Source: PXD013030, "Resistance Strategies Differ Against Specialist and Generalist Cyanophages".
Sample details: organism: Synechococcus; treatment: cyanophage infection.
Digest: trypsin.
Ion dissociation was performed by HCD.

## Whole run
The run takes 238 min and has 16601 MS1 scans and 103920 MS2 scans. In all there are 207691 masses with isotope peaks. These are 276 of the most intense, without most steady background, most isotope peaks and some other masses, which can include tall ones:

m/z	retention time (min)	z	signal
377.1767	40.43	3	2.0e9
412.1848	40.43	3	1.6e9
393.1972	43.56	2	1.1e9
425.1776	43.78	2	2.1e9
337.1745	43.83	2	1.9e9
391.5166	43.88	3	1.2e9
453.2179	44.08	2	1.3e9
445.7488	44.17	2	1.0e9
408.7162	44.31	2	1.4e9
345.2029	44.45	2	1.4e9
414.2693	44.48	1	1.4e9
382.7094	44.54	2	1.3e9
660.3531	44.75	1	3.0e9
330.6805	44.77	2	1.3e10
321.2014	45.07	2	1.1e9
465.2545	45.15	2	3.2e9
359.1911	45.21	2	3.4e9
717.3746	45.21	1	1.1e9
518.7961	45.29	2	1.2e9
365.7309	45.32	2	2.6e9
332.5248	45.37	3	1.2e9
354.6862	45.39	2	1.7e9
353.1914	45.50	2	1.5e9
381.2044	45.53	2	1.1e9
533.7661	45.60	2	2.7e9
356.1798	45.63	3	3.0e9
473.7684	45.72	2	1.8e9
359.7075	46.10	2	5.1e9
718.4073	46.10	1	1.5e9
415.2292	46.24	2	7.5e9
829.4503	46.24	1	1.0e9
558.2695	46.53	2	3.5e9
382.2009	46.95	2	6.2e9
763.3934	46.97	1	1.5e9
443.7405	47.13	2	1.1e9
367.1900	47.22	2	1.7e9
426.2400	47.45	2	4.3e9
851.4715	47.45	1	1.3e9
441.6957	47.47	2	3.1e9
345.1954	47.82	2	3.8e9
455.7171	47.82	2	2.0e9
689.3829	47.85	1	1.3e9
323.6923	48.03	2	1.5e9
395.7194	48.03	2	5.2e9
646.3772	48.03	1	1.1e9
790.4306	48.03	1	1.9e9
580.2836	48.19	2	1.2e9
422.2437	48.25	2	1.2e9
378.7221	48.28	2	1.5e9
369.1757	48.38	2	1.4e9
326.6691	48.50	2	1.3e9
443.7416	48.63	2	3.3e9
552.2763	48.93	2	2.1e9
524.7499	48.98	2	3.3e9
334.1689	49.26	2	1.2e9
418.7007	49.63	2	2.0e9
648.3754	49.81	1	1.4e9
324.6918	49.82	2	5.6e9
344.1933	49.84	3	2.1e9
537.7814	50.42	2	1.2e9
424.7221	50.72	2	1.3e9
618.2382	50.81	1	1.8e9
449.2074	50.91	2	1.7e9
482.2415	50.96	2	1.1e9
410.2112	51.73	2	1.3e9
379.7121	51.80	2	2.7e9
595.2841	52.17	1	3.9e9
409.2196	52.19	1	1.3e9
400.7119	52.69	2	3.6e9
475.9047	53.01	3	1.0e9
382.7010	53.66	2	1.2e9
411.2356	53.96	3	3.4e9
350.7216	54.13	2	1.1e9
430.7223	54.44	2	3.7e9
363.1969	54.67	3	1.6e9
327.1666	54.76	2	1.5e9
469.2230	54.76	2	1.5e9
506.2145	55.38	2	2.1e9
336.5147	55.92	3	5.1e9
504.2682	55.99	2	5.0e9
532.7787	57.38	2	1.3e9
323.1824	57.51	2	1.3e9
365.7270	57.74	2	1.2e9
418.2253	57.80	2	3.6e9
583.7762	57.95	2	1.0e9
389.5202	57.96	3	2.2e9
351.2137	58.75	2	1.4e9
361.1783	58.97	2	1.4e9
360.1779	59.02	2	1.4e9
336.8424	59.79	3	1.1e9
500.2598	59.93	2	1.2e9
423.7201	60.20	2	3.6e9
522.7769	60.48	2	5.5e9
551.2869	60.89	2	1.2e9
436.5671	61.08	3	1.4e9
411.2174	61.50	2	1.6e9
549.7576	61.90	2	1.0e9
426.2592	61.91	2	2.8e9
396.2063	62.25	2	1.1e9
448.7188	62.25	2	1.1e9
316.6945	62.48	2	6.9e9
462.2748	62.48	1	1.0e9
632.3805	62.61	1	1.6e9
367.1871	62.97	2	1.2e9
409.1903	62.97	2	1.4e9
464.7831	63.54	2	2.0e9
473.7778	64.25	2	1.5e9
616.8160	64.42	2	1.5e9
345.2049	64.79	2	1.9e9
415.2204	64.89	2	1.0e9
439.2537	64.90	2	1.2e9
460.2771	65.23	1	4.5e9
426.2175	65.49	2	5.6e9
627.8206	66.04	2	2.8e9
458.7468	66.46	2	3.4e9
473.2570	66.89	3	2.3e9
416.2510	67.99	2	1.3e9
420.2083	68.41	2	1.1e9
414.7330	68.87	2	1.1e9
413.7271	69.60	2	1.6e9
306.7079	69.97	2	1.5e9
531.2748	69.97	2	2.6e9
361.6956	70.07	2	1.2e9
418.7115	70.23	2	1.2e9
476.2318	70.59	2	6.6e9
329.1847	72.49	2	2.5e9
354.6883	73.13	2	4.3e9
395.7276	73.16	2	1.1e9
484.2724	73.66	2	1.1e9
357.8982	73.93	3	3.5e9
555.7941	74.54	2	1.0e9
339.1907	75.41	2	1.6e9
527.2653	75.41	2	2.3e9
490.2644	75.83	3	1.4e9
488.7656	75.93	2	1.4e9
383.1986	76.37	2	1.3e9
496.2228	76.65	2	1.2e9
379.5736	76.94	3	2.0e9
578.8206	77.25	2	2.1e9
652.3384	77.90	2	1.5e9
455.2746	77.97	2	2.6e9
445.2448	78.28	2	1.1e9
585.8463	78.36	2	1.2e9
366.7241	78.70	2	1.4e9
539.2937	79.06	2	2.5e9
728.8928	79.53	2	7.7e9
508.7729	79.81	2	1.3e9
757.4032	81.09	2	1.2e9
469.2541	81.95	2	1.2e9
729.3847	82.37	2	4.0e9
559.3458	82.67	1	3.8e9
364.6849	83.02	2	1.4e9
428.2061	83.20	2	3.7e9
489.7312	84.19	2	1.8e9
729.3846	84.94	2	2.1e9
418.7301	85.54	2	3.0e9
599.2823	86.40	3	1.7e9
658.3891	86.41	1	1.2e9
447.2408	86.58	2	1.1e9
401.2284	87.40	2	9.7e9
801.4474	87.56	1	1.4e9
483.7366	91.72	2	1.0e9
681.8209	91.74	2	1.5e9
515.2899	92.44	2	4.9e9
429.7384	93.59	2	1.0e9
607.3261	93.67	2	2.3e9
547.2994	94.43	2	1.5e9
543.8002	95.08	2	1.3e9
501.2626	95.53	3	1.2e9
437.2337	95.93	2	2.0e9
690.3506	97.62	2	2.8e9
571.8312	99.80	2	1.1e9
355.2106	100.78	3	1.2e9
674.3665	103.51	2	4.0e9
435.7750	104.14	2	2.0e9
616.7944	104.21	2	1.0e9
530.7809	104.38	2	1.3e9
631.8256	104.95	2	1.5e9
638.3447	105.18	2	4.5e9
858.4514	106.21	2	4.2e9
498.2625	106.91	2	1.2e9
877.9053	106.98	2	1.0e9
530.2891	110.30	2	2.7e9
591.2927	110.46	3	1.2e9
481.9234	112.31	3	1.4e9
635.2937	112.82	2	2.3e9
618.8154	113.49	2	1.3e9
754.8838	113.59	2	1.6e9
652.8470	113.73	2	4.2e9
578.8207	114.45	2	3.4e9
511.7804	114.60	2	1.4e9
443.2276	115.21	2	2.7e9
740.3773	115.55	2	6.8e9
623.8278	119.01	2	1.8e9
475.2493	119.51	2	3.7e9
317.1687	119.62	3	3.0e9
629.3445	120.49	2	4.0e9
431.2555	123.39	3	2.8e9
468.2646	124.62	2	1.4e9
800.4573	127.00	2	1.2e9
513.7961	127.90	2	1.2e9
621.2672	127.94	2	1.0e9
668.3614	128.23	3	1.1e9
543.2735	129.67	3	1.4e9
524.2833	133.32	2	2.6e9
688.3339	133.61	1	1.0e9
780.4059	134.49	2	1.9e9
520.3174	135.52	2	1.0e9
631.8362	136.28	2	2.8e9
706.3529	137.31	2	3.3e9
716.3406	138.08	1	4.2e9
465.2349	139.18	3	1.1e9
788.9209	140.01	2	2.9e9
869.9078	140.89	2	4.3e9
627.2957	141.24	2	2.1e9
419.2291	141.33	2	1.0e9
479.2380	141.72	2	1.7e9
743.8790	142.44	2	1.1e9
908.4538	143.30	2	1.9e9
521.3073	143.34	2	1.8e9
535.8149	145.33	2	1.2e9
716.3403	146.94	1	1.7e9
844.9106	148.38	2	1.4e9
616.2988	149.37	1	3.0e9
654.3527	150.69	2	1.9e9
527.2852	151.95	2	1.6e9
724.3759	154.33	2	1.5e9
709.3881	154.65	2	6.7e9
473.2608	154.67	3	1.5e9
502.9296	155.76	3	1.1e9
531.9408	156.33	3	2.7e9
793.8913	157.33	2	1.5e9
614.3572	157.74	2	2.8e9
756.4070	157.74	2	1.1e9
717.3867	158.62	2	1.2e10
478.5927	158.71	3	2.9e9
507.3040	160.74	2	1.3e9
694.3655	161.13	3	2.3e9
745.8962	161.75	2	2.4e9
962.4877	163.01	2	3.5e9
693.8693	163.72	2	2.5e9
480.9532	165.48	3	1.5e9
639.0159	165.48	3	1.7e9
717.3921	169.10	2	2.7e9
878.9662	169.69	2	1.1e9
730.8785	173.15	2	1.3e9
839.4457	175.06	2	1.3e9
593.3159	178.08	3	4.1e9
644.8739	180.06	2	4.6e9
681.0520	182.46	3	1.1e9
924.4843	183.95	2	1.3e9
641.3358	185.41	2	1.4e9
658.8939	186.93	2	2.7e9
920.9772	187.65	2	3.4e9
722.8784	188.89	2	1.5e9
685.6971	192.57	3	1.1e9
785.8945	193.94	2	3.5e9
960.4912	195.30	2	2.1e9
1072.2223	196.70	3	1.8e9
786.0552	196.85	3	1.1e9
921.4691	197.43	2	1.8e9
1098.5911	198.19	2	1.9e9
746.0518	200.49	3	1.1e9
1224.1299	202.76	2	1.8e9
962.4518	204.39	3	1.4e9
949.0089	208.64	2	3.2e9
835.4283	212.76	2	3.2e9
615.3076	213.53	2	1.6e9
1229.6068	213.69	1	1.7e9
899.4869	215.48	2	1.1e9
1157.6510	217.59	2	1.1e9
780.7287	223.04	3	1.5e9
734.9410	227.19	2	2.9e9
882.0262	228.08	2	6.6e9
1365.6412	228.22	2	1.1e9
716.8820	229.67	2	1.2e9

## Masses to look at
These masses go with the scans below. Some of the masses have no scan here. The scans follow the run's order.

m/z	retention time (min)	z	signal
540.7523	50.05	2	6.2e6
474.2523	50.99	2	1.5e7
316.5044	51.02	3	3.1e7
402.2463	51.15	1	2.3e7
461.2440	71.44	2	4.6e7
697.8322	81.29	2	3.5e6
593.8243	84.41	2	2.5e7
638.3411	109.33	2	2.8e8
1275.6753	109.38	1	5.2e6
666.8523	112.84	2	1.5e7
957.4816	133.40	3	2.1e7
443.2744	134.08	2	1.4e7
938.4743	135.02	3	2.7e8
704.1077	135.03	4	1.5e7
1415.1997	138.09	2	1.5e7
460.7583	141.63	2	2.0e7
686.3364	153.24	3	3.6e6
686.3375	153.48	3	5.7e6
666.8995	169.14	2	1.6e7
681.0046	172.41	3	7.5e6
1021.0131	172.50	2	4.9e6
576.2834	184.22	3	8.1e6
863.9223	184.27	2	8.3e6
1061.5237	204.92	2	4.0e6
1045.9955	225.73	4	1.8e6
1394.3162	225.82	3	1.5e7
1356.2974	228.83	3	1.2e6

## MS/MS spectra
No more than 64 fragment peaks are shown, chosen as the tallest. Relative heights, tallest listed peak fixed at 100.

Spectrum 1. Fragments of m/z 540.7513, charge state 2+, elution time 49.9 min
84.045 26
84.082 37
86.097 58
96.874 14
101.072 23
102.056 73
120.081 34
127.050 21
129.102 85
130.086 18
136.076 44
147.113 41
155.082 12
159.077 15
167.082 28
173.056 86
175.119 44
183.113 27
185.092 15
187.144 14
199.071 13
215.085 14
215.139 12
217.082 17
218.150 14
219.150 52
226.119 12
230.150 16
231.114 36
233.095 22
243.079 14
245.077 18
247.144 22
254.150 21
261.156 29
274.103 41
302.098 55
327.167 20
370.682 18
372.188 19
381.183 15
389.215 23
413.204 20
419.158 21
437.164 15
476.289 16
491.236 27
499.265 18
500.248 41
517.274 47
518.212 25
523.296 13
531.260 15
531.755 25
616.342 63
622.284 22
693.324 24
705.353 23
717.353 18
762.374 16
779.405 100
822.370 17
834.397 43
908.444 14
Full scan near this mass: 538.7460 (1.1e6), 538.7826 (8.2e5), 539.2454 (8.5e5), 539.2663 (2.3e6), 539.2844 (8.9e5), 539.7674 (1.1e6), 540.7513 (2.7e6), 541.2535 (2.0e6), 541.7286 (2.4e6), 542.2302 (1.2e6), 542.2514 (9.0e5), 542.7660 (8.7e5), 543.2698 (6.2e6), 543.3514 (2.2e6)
Identified fragments:
- 84.045: Imm-E-H2O
- 84.082: Imm-K-NH3
- 101.072: Imm-Q
- 102.056: Imm-E
- 129.102: y1-H2O
- 130.086: y1-NH3
- 136.076: Imm-Y
- 147.113: y1
- 173.056: b2
- 261.156: y2
- 274.103: a3
- 302.098: b3
- 372.188: y3-NH3
- 389.215: y3
- 499.265: y4-H2O
- 500.248: y4-NH3
- 517.274: y4
- 616.342: y5
- 762.374: y6-NH3
- 779.405: y6
- 908.444: y7
Proposed sequence: GN[Deamidated]EYVQQNK
Estimated confidence: almost certain, 98%
Other contenders: nothing close

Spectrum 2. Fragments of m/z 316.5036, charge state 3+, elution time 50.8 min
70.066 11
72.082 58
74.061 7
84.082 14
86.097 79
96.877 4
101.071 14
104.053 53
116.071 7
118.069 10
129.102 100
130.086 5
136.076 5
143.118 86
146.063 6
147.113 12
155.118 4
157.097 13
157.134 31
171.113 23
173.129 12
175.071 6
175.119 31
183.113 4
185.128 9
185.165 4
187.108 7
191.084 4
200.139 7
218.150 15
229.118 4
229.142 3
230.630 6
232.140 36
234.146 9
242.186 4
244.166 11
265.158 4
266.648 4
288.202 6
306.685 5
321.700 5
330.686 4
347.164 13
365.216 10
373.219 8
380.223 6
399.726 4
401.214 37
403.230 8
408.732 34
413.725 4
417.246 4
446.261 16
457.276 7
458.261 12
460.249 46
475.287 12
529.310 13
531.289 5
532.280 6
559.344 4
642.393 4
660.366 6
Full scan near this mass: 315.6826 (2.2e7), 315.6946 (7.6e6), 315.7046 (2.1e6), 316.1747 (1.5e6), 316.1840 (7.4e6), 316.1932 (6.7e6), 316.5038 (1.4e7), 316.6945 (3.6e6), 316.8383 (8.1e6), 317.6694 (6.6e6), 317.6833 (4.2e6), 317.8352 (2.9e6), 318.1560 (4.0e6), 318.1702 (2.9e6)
Identified fragments:
- 70.066: Imm-P
- 84.082: Imm-K-NH3
- 86.097: Imm-L/I
- 104.053: Imm-M
- 175.119: y1
- 191.084: a2
- 265.158: y4++
- 321.700: y5++
- 365.216: y6++
- 399.726: y7-H2O++
- 401.214: y3
- 408.732: y7++
- 529.310: y4
- 642.393: y5
Proposed sequence: MSSLKPER
Estimated confidence: almost certain, 99%
Other contenders: nothing close

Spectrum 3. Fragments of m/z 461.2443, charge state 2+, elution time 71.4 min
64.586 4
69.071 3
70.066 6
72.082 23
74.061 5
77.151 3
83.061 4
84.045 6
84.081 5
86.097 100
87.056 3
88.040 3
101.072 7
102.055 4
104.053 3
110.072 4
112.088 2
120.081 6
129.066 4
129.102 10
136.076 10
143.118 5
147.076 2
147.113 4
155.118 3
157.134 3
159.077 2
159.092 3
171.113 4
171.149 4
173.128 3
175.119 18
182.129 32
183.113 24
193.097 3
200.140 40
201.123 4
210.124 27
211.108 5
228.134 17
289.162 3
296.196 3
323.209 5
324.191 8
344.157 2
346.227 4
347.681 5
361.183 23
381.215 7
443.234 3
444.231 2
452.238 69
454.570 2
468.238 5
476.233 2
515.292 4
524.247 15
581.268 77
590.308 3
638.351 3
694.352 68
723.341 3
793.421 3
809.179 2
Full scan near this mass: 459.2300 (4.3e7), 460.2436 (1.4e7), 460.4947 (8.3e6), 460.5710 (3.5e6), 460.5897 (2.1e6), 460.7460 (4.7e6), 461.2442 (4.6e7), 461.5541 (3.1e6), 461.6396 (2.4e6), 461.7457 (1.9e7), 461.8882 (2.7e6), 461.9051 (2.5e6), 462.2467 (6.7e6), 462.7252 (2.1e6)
Identified fragments:
- 72.082: Imm-V
- 84.045: Imm-E-H2O
- 86.097: Imm-L/I
- 101.072: a1
- 102.055: Imm-E
- 112.088: Imm-R-NH3
- 136.076: Imm-Y
- 143.118: internal IG-CO
- 171.113: internal IG
- 175.119: y1
- 200.140: a2
- 210.124: b2-H2O
- 211.108: b2-NH3
- 228.134: b2
- 323.209: b3-H2O
- 324.191: b3-NH3
- 344.157: y3-NH3
- 347.681: y6++
- 361.183: y3
- 381.215: b4-NH3
- 452.238: p-H2O++
- 524.247: y4
- 581.268: y5
- 694.352: y6
- 793.421: y7
Proposed sequence: QVIGYGER
Estimated confidence: almost certain, 99%
Other contenders: nothing close

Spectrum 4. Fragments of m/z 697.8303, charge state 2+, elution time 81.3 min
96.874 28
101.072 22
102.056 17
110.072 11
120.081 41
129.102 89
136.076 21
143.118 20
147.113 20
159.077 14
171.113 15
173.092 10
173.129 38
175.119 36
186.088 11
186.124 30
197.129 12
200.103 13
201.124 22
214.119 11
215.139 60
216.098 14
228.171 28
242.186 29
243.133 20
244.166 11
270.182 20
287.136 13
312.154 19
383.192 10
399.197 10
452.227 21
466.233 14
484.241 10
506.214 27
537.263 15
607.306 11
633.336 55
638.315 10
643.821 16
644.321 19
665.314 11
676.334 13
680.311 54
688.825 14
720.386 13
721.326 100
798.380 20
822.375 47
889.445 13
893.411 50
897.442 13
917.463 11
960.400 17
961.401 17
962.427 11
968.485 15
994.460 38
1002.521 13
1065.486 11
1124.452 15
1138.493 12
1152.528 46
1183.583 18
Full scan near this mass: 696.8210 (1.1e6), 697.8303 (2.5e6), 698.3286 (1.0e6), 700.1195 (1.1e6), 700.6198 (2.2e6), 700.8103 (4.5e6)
Identified fragments:
- 102.056: a1
- 136.076: Imm-Y
- 175.119: y1
- 215.139: a2
- 243.133: b2
- 312.154: b3-H2O
- 383.192: b4-H2O
- 452.227: y4
- 484.241: b5-H2O
- 688.825: p-H2O++
- 721.326: y7
- 822.375: y8
- 893.411: y9
- 994.460: y10
- 1152.528: y12
Proposed sequence: EISATATPGDGGYR
Estimated confidence: almost certain, 99%
Other contenders: nothing close

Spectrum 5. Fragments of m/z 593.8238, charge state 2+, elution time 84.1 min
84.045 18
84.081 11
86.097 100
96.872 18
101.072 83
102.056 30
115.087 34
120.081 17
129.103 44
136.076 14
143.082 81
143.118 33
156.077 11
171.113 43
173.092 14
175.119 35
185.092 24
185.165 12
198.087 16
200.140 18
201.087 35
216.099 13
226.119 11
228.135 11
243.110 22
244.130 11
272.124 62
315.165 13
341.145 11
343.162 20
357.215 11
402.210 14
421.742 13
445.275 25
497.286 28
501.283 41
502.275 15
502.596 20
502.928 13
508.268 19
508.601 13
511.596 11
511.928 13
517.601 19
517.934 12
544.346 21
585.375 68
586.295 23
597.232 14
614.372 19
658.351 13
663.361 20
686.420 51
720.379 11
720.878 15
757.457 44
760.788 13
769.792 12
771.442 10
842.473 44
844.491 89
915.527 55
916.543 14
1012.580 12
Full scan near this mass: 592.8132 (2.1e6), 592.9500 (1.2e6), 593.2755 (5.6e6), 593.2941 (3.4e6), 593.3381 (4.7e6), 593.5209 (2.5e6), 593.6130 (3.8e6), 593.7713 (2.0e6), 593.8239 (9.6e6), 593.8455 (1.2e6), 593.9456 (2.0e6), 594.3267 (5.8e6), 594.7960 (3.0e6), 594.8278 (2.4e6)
Identified fragments:
- 84.045: Imm-E-H2O
- 86.097: Imm-L/I
- 102.056: Imm-E
- 115.087: a2
- 143.082: b2
- 175.119: y1
- 244.130: a3
- 272.124: b3
- 315.165: a4
- 343.162: b4
- 585.375: y5
- 686.420: y6
- 757.457: y7
- 844.491: y8
- 915.527: y9
Proposed sequence: AAEASATPLTVR
Estimated confidence: almost certain, 99%
Other contenders: nothing close

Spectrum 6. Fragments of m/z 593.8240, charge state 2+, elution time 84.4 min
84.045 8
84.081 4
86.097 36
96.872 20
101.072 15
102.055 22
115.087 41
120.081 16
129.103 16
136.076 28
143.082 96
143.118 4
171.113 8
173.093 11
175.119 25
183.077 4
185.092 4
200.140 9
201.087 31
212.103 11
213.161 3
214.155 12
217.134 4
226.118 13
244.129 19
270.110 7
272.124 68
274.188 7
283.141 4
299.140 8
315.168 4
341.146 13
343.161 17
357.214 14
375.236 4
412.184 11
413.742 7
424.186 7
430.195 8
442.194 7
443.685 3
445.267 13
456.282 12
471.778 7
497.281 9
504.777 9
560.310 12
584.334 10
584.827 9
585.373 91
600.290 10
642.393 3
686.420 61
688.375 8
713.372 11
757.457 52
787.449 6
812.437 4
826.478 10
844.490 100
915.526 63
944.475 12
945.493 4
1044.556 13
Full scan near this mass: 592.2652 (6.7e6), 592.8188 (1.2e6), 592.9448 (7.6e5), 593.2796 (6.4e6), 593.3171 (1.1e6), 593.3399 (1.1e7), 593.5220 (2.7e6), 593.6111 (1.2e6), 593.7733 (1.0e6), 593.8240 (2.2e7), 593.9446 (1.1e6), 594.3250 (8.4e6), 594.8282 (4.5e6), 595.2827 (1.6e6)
The same precursor as scan 5 and at about the same time. Shared peaks include that scan's b3, b4, y1, y5, y6, y7, y8 and y9.
Identified fragments:
- 84.045: Imm-E-H2O
- 86.097: Imm-L/I
- 102.055: Imm-E
- 115.087: a2
- 143.082: b2
- 173.093: internal AT
- 175.119: y1
- 183.077: internal AE-H2O
- 201.087: internal AE
- 244.129: a3
- 272.124: b3
- 274.188: y2
- 315.168: a4
- 343.161: b4
- 375.236: y3
- 412.184: b5-H2O
- 413.742: y8-H2O++
- 430.195: b5
- 585.373: y5
- 686.420: y6
- 757.457: y7
- 826.478: y8-H2O
- 844.490: y8
- 915.526: y9
Proposed sequence: AAEASATPLTVR
Estimated confidence: almost certain, 99%
Other contenders: nothing close

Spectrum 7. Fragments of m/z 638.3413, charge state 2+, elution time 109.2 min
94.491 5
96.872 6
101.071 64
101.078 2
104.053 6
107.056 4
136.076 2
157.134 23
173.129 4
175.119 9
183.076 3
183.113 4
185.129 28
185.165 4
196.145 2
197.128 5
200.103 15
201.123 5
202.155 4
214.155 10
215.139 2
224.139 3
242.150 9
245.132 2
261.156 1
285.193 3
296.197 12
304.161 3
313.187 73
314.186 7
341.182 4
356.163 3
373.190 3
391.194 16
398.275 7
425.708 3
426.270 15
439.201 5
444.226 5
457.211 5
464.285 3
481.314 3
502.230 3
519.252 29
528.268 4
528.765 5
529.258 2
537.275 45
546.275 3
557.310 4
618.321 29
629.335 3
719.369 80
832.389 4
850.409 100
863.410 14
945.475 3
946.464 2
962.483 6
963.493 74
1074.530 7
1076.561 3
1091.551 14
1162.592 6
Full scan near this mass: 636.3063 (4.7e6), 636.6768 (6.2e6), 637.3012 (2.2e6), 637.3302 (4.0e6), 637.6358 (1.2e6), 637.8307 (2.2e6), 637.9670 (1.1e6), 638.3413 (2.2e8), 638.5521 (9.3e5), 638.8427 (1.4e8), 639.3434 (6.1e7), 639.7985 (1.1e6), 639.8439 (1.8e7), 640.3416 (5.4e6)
Identified fragments:
- 101.071: Imm-Q
- 104.053: Imm-M
- 157.134: a2
- 173.129: internal TV-CO
- 175.119: y1
- 183.113: internal TV-H2O
- 185.129: b2
- 200.103: internal AQ
- 201.123: internal TV
- 214.155: internal QL-CO
- 242.150: internal QL
- 245.132: internal LM
- 285.193: a3
- 304.161: y2
- 313.187: b3
- 373.190: internal QLM
- 391.194: y3
- 398.275: a4
- 425.708: y7++
- 426.270: b4
- 444.226: internal AQLM
- 502.230: y4-NH3
- 519.252: y4
- 537.275: y9-H2O++
- 546.275: y9++
- 557.310: b5
- 618.321: y5
- 629.335: p-H2O++
- 719.369: y6
- 850.409: y7
- 945.475: y8-H2O
- 946.464: y8-NH3
- 963.493: y8
- 1074.530: y9-NH3
- 1091.551: y9
- 1162.592: y10
Proposed sequence: LAQLMTVQSER
Estimated confidence: almost certain, 99%
Other contenders: nothing close

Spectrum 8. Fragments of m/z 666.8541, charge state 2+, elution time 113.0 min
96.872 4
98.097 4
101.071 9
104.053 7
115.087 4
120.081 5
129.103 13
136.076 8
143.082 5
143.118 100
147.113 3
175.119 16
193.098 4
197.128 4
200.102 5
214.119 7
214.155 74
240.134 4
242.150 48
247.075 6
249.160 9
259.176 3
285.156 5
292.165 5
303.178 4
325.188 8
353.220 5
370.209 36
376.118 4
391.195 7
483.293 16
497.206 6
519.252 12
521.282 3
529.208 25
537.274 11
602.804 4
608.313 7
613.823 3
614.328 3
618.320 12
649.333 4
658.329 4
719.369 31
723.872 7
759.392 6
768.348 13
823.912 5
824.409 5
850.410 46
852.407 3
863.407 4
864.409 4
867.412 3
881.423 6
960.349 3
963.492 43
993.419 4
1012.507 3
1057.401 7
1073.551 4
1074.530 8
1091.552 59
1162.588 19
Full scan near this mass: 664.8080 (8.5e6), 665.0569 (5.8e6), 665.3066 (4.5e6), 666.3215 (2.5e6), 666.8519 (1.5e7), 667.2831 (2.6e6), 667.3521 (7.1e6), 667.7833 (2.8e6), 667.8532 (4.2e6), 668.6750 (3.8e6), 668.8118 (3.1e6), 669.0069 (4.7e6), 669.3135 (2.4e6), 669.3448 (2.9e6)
Against scan 7, the neutral mass is about 57.03 Da heavier. Shared peaks include that scan's y3, y4, y5, y6, y7, y8, y9 and y10. Moved by the same mass: that scan's b2 to 242.150, b3 to 370.209, b4 to 483.293, b5 to 614.328.
Identified fragments:
- 101.071: Imm-Q
- 104.053: Imm-M
- 143.118: a1
- 175.119: y1
- 200.102: internal AQ
- 214.155: a2
- 242.150: b2
- 370.209: b3
- 391.195: y3
- 483.293: b4
- 519.252: y4
- 537.274: y9-H2O++
- 614.328: b5
- 618.320: y5
- 719.369: y6
- 850.410: y7
- 963.492: y8
- 1012.507: b9-NH3
- 1074.530: y9-NH3
- 1091.552: y9
- 1162.588: y10
Proposed sequence: [Carbamidomethyl]-LAQLMTVQSER
Estimated confidence: highly likely, 85%
Other contenders: nothing close

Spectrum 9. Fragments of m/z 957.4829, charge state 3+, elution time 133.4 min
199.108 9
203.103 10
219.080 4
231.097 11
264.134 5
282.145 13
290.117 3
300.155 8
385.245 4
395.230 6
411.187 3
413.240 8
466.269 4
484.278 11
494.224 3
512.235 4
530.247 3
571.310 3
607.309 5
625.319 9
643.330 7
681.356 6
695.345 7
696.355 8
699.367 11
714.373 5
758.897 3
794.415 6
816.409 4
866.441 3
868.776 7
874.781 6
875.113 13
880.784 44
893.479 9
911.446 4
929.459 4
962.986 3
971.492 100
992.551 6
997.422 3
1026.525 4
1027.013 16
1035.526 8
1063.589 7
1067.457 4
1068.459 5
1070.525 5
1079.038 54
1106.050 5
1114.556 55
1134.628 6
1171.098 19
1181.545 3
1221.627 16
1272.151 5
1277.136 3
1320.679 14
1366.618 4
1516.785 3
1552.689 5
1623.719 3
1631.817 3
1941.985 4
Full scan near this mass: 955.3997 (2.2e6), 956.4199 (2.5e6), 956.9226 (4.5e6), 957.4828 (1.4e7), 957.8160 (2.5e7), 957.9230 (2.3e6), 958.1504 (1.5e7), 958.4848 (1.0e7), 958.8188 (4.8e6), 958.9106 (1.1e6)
Identified fragments:
- 199.108: internal PT
- 203.103: a2
- 231.097: b2
- 300.155: a3
- 411.187: b4-H2O
- 413.240: internal PTTL
- 484.278: internal PTTLA
- 512.235: b5-H2O
- 530.247: b5
- 571.310: internal PTTLAS
- 625.319: b6-H2O
- 643.330: b6
- 695.345: y5
- 696.355: b7-H2O
- 699.367: y12-H2O++
- 714.373: b7
- 758.897: y13++
- 794.415: y6
- 816.409: y14++
- 880.784: y24+++
- 893.479: y7
- 911.446: b9-H2O
- 929.459: b9
- 962.986: y17-NH3++
- 971.492: y17++
- 992.551: y8
- 1027.013: y18-NH3++
- 1035.526: y18++
- 1063.589: y9
- 1070.525: y19-NH3++
- 1079.038: y19++
- 1106.050: y20-NH3++
- 1114.556: y20++
- 1134.628: y10
- 1171.098: y21++
- 1221.627: y22++
- 1272.151: y23++
- 1320.679: y24++
- 1516.785: y13
- 1631.817: y14
- 1941.985: y17
Proposed sequence: TEPTTLASQPNVDTSH[Carbamidomethyl]AAVVVQQTYR
Estimated confidence: more likely than not, 70%
Other contenders: nothing close

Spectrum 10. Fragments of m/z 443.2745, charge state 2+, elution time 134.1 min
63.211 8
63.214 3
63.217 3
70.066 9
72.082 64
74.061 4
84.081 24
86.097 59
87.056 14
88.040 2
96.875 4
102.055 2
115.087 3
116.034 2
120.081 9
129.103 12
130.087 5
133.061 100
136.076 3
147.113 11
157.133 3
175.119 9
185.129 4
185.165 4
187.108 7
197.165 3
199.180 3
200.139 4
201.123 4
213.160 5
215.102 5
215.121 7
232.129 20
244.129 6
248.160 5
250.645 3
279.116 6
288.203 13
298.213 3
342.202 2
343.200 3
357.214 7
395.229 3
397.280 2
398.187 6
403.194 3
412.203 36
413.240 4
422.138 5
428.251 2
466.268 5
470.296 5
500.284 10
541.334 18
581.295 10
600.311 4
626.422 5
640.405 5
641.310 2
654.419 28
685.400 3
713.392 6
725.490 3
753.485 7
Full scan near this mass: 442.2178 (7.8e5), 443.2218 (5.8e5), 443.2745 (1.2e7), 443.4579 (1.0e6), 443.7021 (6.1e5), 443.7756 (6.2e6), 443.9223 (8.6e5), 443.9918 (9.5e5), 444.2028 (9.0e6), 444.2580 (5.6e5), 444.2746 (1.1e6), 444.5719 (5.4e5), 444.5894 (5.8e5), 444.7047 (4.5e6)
Identified fragments:
- 72.082: Imm-V
- 84.081: Imm-K-NH3
- 86.097: Imm-L/I
- 87.056: Imm-N
- 88.040: Imm-D
- 116.034: y1-NH3
- 133.061: y1
- 157.133: internal LA-CO
- 185.129: internal LA
- 185.165: internal IV-CO
- 213.160: internal IV
- 215.102: y2-NH3
- 232.129: y2
- 244.129: b2
- 298.213: internal ILA
- 342.202: internal DIL
- 357.214: b3
- 397.280: internal LAIV
- 413.240: internal DILA
- 470.296: b4
- 541.334: b5
- 626.422: a6
- 654.419: b6
- 725.490: a7
- 753.485: b7
Proposed sequence: KDILAIVN
Estimated confidence: almost certain, 98%
Other contenders: nothing close

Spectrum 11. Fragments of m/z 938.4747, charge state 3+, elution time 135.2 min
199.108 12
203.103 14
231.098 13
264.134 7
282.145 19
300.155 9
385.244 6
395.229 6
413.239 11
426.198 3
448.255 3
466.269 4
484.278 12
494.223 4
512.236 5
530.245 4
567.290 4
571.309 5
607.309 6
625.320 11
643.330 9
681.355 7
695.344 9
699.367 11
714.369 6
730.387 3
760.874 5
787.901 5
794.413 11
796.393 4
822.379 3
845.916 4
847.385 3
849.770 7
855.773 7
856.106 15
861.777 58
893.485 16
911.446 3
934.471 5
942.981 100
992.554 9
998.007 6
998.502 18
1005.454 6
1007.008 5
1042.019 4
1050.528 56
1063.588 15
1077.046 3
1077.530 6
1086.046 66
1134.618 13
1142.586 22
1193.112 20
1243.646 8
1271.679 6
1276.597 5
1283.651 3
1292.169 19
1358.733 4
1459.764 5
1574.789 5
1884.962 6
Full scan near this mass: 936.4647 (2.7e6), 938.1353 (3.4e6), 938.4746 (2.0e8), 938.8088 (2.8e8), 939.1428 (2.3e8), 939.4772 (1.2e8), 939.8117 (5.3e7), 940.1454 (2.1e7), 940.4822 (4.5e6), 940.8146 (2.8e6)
Identified fragments:
- 199.108: internal PT
- 203.103: a2
- 231.098: b2
- 300.155: a3
- 413.239: internal PTTL
- 426.198: internal PNVD
- 484.278: internal PTTLA
- 512.236: b5-H2O
- 530.245: b5
- 567.290: y4
- 571.309: internal PTTLAS
- 625.320: b6-H2O
- 643.330: b6
- 695.344: y5
- 714.369: b7
- 730.387: y13++
- 787.901: y14++
- 794.413: y6
- 861.777: y24+++
- 893.485: y7
- 911.446: b18++
- 934.471: y17-NH3++
- 942.981: y17++
- 992.554: y8
- 998.007: y18-H2O++
- 998.502: y18-NH3++
- 1007.008: y18++
- 1042.019: y19-NH3++
- 1050.528: y19++
- 1063.588: y9
- 1077.046: y20-H2O++
- 1077.530: y20-NH3++
- 1086.046: y20++
- 1134.618: y10
- 1142.586: y21++
- 1193.112: y22++
- 1243.646: y23++
- 1271.679: y11
- 1283.651: y24-NH3++
- 1292.169: y24++
- 1358.733: y12
- 1459.764: y13
- 1574.789: y14
- 1884.962: y17
Proposed sequence: TEPTTLASQPNVDTSHAAVVVQQTYR
Estimated confidence: almost certain, 99%
Other contenders: nothing close

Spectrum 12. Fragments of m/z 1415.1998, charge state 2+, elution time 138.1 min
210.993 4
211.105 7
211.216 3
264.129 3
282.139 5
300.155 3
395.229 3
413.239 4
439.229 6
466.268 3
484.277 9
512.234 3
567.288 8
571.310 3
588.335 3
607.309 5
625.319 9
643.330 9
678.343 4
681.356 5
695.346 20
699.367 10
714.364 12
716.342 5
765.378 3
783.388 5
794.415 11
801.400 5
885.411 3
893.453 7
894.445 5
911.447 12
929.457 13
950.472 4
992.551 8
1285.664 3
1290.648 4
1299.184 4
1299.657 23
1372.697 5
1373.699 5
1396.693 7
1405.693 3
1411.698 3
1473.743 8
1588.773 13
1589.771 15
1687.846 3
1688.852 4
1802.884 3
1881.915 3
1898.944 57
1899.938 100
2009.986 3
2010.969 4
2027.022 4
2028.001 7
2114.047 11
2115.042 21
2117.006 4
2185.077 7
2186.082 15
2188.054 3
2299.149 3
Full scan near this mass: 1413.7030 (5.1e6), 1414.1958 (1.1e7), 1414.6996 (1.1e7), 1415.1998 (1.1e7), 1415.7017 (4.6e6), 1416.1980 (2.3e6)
Identified fragments:
- 300.155: a3
- 413.239: internal PTTL
- 439.229: y3
- 484.277: internal PTTLA
- 512.234: b5-H2O
- 567.288: y4
- 571.310: internal PTTLAS
- 625.319: b6-H2O
- 643.330: b6
- 695.346: y5
- 714.364: b7
- 783.388: b8-H2O
- 794.415: y6
- 801.400: b8
- 893.453: y16-H2O++
- 911.447: b9-H2O
- 929.457: b9
- 992.551: y8
Proposed sequence: TEPTTLASQPNVDTSH[Oxidation]AAVVVQQTYR
Estimated confidence: less likely, 20%
Other contenders: TEPTTLASQP[Oxidation]NVDTSHAAVVVQQTYR - less likely, 15%

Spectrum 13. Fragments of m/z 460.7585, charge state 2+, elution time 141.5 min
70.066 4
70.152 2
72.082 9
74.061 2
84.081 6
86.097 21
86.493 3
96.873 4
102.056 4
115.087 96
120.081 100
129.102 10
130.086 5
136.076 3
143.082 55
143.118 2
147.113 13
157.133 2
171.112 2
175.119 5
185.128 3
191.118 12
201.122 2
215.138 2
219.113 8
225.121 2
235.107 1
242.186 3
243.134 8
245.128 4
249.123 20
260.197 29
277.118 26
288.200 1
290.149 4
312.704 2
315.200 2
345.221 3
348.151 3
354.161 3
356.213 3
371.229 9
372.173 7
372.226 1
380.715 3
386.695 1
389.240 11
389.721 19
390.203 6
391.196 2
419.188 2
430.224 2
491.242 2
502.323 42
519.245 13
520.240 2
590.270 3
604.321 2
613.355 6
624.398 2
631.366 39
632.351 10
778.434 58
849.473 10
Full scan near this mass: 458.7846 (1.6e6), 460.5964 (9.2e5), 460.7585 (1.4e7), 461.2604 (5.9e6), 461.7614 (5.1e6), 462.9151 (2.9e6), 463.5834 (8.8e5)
Identified fragments:
- 84.081: Imm-K-NH3
- 86.097: Imm-L/I
- 102.056: Imm-E
- 115.087: a2
- 120.081: Imm-F
- 129.102: y1-H2O
- 130.086: y1-NH3
- 143.082: b2
- 147.113: y1
- 191.118: internal AF-CO
- 215.138: internal EI-CO
- 219.113: internal AF
- 225.121: internal EI-H2O
- 242.186: y2-H2O
- 243.134: internal EI
- 249.123: internal FE-CO
- 260.197: y2
- 277.118: internal FE
- 290.149: b3
- 371.229: y3-H2O
- 380.715: y6-H2O++
- 389.240: y3
- 389.721: y6++
- 390.203: internal FEI
- 391.196: a4
- 419.188: b4
- 502.323: y4
- 519.245: internal FEIE
- 613.355: y5-H2O
- 631.366: y5
- 778.434: y6
- 849.473: y7
Proposed sequence: AAFEIELK
Estimated confidence: almost certain, 99%
Other contenders: nothing close

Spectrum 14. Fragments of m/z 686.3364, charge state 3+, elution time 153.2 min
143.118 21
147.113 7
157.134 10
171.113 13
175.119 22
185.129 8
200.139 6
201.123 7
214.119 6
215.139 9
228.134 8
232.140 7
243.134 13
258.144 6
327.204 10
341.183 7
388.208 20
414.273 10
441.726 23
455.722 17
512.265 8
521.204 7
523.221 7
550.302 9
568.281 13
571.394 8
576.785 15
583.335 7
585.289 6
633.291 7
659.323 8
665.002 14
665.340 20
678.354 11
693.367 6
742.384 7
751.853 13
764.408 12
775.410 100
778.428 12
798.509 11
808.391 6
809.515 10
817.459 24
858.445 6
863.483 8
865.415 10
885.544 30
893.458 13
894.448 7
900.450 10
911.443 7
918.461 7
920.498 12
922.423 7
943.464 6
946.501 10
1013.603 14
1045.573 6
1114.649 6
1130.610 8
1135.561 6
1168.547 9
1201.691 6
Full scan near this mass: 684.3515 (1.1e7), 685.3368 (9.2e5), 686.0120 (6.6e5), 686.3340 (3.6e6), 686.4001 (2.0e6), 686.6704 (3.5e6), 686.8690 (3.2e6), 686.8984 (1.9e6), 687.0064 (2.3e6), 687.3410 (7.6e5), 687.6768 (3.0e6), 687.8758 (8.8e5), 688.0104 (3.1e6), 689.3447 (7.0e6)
Identified fragments:
- 175.119: y1
- 388.208: y6++
- 550.302: y4
- 568.281: b9++
- 633.291: b10-NH3++
- 665.002: p-CH4SO+++
- 665.340: b5
- 678.354: y5
- 775.410: y6
- 778.428: b6
- 858.445: y7-CH4SO
- 893.458: b7
- 1135.561: b9
Proposed sequence: KFQNFLDNQM[Oxidation]PQEVFR
Estimated confidence: almost certain, 99%
Other contenders: nothing close
Probably co-isolated: GLSTQSISALGPLK/2 at m/z 686.40, with y1 147.113, b2 171.113, b3 258.144, y4 414.273, y8 798.509, y9 885.544, y10 1013.603, y11 1114.649

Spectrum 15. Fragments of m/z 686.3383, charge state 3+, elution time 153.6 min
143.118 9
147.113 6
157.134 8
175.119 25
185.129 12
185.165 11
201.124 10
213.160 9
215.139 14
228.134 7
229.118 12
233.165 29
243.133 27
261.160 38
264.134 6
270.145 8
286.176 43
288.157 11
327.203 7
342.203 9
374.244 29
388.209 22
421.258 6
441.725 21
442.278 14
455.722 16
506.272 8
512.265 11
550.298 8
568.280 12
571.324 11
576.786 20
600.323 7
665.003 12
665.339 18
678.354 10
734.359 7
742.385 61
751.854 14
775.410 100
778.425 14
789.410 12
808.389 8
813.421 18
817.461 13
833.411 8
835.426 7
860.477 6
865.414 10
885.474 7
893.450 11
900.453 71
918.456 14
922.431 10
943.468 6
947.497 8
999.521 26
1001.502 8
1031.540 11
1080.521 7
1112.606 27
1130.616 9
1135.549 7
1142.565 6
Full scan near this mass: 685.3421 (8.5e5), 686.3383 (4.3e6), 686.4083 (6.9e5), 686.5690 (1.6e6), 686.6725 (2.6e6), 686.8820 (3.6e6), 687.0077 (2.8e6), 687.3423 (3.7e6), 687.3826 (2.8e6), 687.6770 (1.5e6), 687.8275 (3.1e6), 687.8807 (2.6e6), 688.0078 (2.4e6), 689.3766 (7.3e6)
Same precursor as scan 14 and at about the same time. The peaks in common include that scan's b7, b9, b9++, y1, y4, y5, y6 and y6++.
Identified fragments:
- 175.119: y1
- 388.209: y6++
- 421.258: y3
- 550.298: y4
- 568.280: b9++
- 665.003: p-CH4SO+++
- 665.339: b5
- 678.354: y5
- 775.410: y6
- 778.425: b6
- 893.450: b7
- 1135.549: b9
Proposed sequence: KFQNFLDNQM[Oxidation]PQEVFR
Estimated confidence: almost certain, 99%
Other contenders: nothing close

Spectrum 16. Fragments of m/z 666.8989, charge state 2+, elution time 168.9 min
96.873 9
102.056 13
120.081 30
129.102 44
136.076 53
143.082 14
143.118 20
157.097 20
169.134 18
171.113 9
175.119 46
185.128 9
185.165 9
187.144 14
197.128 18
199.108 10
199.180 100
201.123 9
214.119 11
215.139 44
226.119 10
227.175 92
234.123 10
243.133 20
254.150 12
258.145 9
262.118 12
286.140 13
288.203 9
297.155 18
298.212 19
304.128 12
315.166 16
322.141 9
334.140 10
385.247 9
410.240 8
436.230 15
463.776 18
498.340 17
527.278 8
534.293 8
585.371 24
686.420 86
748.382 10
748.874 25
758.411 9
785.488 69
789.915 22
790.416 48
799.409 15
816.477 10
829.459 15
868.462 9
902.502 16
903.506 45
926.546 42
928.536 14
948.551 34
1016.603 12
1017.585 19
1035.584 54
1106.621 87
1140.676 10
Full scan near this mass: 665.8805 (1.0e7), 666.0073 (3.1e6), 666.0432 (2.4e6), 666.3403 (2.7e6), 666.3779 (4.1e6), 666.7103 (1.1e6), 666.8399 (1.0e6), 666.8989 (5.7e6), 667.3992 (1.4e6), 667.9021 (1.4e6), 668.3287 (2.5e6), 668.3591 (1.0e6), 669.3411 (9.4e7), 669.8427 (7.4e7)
Identified fragments:
- 136.076: Imm-Y
- 175.119: y1
- 185.128: internal LA
- 199.180: a2
- 201.123: internal VT
- 227.175: b2
- 286.140: internal TSP
- 288.203: y2
- 298.212: b3
- 304.128: internal ASY-H2O
- 322.141: internal ASY
- 385.247: b4
- 498.340: y4
- 585.371: y5
- 686.420: y6
- 785.488: y7
- 948.551: y8
- 1035.584: y9
- 1106.621: y10
- 1140.676: b11-H2O
Proposed sequence: ILASYVTSPLLR
Estimated confidence: almost certain, 99%
Other contenders: nothing close

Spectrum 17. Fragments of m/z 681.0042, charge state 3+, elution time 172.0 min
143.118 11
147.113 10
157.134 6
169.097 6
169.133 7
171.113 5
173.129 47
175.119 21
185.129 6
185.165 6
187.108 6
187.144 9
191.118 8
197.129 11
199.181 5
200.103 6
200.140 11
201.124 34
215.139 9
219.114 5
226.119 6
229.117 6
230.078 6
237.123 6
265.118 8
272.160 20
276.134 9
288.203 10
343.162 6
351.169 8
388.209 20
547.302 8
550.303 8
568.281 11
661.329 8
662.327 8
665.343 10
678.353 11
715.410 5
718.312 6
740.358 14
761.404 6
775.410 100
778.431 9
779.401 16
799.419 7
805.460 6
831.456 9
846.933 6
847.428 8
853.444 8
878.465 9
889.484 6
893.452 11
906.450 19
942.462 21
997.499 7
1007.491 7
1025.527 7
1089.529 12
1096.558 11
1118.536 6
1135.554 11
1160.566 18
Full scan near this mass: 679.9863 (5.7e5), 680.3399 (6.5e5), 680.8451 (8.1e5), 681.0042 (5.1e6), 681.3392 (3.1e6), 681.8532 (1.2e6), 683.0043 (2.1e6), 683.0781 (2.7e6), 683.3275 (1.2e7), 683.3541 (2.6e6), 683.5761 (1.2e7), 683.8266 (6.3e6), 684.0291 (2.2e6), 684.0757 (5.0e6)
Relative to scan 14, the neutral mass is about 16.00 Da lighter. Shared peaks include that scan's b7, b9, b9++, y1, y4, y5, y6 and y6++.
Identified fragments:
- 175.119: y1
- 343.162: internal LDN
- 388.209: y6++
- 550.303: y4
- 568.281: b9++
- 661.329: y5-NH3
- 665.343: b5
- 678.353: y5
- 761.404: b6-NH3
- 775.410: y6
- 778.431: b6
- 893.452: b7
- 906.450: y7
- 1007.491: b8
- 1118.536: b9-NH3
- 1135.554: b9
Proposed sequence: KFQNFLDNQMPQEVFR
Estimated confidence: almost certain, 99%
Other contenders: nothing close
Probably co-isolated: SIAFYTDVLGM[Oxidation]K/2 at m/z 680.85, with y1 147.113, b2 201.124, b3 272.160, y3 351.169, y7 779.401, y8 942.462, y9 1089.529, y10 1160.566

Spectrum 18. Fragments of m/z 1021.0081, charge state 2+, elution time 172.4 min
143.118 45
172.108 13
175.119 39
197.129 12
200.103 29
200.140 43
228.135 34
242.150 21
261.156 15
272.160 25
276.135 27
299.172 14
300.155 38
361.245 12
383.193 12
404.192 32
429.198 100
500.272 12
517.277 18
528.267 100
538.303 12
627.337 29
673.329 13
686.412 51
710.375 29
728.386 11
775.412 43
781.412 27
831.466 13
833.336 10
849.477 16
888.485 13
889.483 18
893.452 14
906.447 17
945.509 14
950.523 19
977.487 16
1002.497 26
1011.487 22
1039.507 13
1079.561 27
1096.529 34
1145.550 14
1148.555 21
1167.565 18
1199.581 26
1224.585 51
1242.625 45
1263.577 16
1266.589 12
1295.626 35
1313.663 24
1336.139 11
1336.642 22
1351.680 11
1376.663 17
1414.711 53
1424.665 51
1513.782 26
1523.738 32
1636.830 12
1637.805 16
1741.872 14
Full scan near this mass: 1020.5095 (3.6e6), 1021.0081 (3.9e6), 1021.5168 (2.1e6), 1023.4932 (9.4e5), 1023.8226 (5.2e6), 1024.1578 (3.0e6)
Same neutral mass as scan 17, at another charge and at about the same time. The peaks in common include that scan's b7, y1, y6 and y7.
Identified fragments:
- 175.119: y1
- 673.329: b11-H2O++
- 775.412: y6
- 893.452: b7
- 906.447: y7
- 1148.555: y9
- 1263.577: y10
- 1266.589: b10
- 1376.663: y11
- 1523.738: y12
Proposed sequence: KFQNFLDNQMPQEVFR
Estimated confidence: highly likely, 95%
Other contenders: nothing close
Probably co-isolated: FQQLVEAGAGGELSDYSLR/2 at m/z 1020.51, with b2 276.135, b3 404.192, b4 517.277, y4 538.303, y9 1039.507, y10 1096.529, y11 1167.565, y12 1224.585, y13 1295.626, y14 1424.665

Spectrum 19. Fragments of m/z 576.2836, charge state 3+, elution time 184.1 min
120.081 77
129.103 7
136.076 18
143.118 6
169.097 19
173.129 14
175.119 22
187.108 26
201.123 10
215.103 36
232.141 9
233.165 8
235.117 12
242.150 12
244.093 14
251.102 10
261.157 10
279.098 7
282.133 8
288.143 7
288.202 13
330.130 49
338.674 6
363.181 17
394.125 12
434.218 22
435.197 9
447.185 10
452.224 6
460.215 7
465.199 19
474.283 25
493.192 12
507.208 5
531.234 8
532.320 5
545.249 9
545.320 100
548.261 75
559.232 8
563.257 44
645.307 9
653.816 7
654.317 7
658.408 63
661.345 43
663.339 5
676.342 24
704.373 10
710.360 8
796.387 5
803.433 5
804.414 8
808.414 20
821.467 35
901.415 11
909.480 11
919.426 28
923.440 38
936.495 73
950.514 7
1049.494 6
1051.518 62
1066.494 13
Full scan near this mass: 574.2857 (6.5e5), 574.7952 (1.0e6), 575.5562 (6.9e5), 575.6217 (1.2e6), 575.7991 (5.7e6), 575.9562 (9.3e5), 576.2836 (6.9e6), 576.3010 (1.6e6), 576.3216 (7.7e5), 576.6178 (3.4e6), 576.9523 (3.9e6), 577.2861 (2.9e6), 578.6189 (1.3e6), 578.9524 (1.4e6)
Identified fragments:
- 120.081: Imm-F
- 169.097: internal PA
- 175.119: y1
- 232.141: y2
- 235.117: b2
- 242.150: internal QL
- 244.093: internal QD
- 282.133: b5++
- 288.143: b3-H2O
- 338.674: b6++
- 363.181: y3
- 434.218: y4
- 435.197: b4
- 460.215: b8++
- 531.234: y5-NH3
- 545.249: b5-H2O
- 548.261: y5
- 563.257: b5
- 661.345: y6
- 676.342: b6
- 808.414: y7
- 901.415: b8-H2O
- 919.426: b8
- 923.440: y8
- 1066.494: b9
Proposed sequence: HPAEQLQDFLNAMGR
Estimated confidence: almost certain, 99%
Other contenders: nothing close
Probably co-isolated: VDDYIAWLR/2 at m/z 575.80, with b2 215.103, y2 288.202, b3 330.130, y3 474.283, b4 493.192, y4 545.320, y5 658.408, y6 821.467, y7 936.495, y8 1051.518

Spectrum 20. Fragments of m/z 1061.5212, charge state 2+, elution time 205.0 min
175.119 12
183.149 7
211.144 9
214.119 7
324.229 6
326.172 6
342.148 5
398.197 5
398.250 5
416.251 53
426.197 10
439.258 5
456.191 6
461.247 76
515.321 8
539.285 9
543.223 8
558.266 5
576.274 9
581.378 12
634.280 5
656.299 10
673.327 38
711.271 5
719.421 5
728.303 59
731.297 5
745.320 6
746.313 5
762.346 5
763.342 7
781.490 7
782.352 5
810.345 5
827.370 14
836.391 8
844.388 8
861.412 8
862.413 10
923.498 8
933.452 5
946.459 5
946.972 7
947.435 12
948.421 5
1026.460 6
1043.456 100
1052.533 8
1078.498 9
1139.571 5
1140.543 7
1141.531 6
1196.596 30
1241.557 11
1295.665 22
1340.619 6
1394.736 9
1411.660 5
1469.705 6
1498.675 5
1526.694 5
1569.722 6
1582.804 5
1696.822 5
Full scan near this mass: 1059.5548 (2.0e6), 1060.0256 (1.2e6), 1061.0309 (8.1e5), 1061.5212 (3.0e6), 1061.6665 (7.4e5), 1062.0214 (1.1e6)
Identified fragments:
- 342.148: b3
- 416.251: y4
- 456.191: b4
- 515.321: y5
- 543.223: b5
- 711.271: b7-NH3
- 728.303: b7
- 810.345: b8-NH3
- 827.370: b8
- 923.498: y9
- 1052.533: y10
- 1139.571: y11
- 1196.596: y12
- 1295.665: y13
- 1394.736: y14
Proposed sequence: C[Pyro-carbamidomethyl]VVNSNAVVGSEGFGFVPTAK
Estimated confidence: more likely than not, 70%
Other contenders: nothing close

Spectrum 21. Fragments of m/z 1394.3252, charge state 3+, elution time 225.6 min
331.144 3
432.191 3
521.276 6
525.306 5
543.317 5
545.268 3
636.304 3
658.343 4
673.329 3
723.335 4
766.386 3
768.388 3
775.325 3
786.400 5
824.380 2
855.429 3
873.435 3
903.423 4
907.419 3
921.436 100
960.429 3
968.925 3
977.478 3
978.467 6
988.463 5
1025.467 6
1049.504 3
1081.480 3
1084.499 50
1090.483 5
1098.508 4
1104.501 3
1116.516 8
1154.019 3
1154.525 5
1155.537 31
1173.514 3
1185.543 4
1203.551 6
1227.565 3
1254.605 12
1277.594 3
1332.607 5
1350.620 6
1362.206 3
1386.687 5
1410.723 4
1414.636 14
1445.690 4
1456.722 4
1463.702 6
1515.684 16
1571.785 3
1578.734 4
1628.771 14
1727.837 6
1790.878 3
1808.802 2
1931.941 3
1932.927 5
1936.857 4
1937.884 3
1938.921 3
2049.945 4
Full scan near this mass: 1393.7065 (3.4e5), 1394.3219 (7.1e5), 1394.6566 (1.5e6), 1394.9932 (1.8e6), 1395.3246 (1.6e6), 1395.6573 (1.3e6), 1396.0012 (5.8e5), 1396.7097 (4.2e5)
Identified fragments:
- 331.144: internal C[Carbamidomethyl]VA
- 432.191: internal TC[Carbamidomethyl]VA
- 521.276: y4
- 525.306: b6-H2O
- 543.317: b6
- 636.304: y5
- 658.343: b7
- 723.335: y6
- 768.388: b8-H2O
- 786.400: b8
- 824.380: y7
- 855.429: b9-H2O
- 873.435: b9
- 903.423: y8-H2O
- 921.436: y8
- 988.463: b10
- 1084.499: y9
- 1098.508: b11-H2O
- 1116.516: b11
- 1155.537: y10
- 1185.543: b12-H2O
- 1203.551: b12
- 1254.605: y11
- 1332.607: b13-H2O
- 1350.620: b13
- 1414.636: y12
- 1445.690: b14-H2O
- 1463.702: b14
- 1515.684: y13
- 1578.734: b15
- 1628.771: y14
- 1727.837: y15
- 1931.941: y17
- 1936.857: b18
- 2049.945: b19
Proposed sequence: ITAGTVDQSDQSFLDDDQIEAGFVLTC[Carbamidomethyl]VAYPTSDC[Carbamidomethyl]TIK
Estimated confidence: highly likely, 90%
Other contenders: nothing close

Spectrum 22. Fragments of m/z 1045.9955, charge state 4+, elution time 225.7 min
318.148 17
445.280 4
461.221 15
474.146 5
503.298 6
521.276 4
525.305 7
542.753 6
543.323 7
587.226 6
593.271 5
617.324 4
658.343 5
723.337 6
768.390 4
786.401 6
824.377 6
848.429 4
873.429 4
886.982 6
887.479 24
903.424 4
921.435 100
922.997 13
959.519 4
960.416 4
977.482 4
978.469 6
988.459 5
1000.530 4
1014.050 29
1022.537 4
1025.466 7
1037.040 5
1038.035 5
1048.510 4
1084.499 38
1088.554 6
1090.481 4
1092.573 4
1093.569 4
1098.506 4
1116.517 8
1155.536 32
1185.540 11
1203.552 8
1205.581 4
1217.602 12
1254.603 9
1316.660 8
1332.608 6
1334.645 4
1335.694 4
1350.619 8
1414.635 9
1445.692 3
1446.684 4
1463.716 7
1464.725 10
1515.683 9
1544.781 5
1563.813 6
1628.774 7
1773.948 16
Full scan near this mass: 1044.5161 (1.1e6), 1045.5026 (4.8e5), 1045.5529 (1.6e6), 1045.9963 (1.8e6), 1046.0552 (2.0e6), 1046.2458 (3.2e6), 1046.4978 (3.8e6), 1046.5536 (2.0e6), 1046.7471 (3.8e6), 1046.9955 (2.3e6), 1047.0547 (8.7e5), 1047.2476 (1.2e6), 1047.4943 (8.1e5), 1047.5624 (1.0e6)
The same neutral mass as scan 21, in a different charge state and at about the same time. Shared peaks include that scan's y7, y8, y9, y10, y11, y12, y13 and y14.
Identified fragments:
- 461.221: y8++
- 474.146: internal DDDQ
- 521.276: y4
- 525.305: b6-H2O
- 542.753: y9++
- 658.343: b7
- 723.337: y6
- 768.390: b8-H2O
- 786.401: b8
- 824.377: y7
- 873.429: b9
- 903.424: y8-H2O
- 921.435: y8
- 988.459: b10
- 1084.499: y9
- 1098.506: b11-H2O
- 1116.517: b11
- 1155.536: y10
- 1185.540: b12-H2O
- 1203.552: b12
- 1254.603: y11
- 1332.608: b13-H2O
- 1350.619: b13
- 1414.635: y12
- 1445.692: b14-H2O
- 1446.684: b14-NH3
- 1463.716: b14
- 1464.725: b14 isotope
- 1515.683: y13
- 1628.774: y14
Proposed sequence: ITAGTVDQSDQSFLDDDQIEAGFVLTC[Carbamidomethyl]VAYPTSDC[Carbamidomethyl]TIK
Estimated confidence: highly likely, 90%
Other contenders: nothing close

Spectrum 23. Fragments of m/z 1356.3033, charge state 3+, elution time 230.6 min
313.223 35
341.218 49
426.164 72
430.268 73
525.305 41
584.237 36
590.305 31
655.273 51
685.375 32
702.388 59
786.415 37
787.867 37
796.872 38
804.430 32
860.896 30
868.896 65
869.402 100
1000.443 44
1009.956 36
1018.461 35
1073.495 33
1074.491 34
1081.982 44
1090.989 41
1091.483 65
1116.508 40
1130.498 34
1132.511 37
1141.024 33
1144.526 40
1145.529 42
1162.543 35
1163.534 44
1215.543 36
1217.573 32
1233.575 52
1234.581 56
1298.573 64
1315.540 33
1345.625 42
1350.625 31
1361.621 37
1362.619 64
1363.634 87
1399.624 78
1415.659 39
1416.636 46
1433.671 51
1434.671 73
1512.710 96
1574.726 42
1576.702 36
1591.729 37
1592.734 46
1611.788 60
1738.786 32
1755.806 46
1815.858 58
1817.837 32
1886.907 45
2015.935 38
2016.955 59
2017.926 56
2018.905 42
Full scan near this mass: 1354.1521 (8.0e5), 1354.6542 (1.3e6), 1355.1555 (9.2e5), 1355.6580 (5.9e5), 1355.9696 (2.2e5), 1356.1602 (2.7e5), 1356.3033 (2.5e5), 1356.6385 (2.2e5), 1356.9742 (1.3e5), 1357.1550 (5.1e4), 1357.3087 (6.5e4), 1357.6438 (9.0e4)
Identified fragments:
- 525.305: b6-H2O
- 1116.508: b11
- 1350.625: b13
- 2017.926: y19
Proposed sequence: ITAGTVDQSDQSFLDDDQIEAGFVLTCVAYPTSDCTIK
Estimated confidence: about even, 50%
Other contenders: nothing close

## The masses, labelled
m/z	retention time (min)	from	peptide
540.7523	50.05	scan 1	GN[Deamidated]EYVQQNK
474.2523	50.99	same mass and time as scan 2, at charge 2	MSSLKPER
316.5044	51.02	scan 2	MSSLKPER
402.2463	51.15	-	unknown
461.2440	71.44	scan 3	QVIGYGER
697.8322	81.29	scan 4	EISATATPGDGGYR
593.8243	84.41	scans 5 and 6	AAEASATPLTVR
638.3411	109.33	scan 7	LAQLMTVQSER
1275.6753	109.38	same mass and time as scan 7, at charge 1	LAQLMTVQSER
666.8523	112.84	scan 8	[Carbamidomethyl]-LAQLMTVQSER
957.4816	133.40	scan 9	TEPTTLASQPNVDTSH[Carbamidomethyl]AAVVVQQTYR (uncertain)
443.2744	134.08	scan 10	KDILAIVN
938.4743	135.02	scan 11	TEPTTLASQPNVDTSHAAVVVQQTYR
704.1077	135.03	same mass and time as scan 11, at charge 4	TEPTTLASQPNVDTSHAAVVVQQTYR
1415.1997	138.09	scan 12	TEPTTLASQPNVDTSH[Oxidation]AAVVVQQTYR (only a guess)
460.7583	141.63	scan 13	AAFEIELK
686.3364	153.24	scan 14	KFQNFLDNQM[Oxidation]PQEVFR
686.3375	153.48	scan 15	KFQNFLDNQM[Oxidation]PQEVFR
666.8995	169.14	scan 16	ILASYVTSPLLR
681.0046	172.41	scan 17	KFQNFLDNQMPQEVFR
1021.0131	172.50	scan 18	KFQNFLDNQMPQEVFR
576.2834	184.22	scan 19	HPAEQLQDFLNAMGR
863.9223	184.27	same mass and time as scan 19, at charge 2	HPAEQLQDFLNAMGR
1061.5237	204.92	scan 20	C[Pyro-carbamidomethyl]VVNSNAVVGSEGFGFVPTAK (uncertain)
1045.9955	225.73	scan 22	ITAGTVDQSDQSFLDDDQIEAGFVLTC[Carbamidomethyl]VAYPTSDC[Carbamidomethyl]TIK
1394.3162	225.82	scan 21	ITAGTVDQSDQSFLDDDQIEAGFVLTC[Carbamidomethyl]VAYPTSDC[Carbamidomethyl]TIK
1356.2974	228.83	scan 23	ITAGTVDQSDQSFLDDDQIEAGFVLTCVAYPTSDCTIK (only a guess)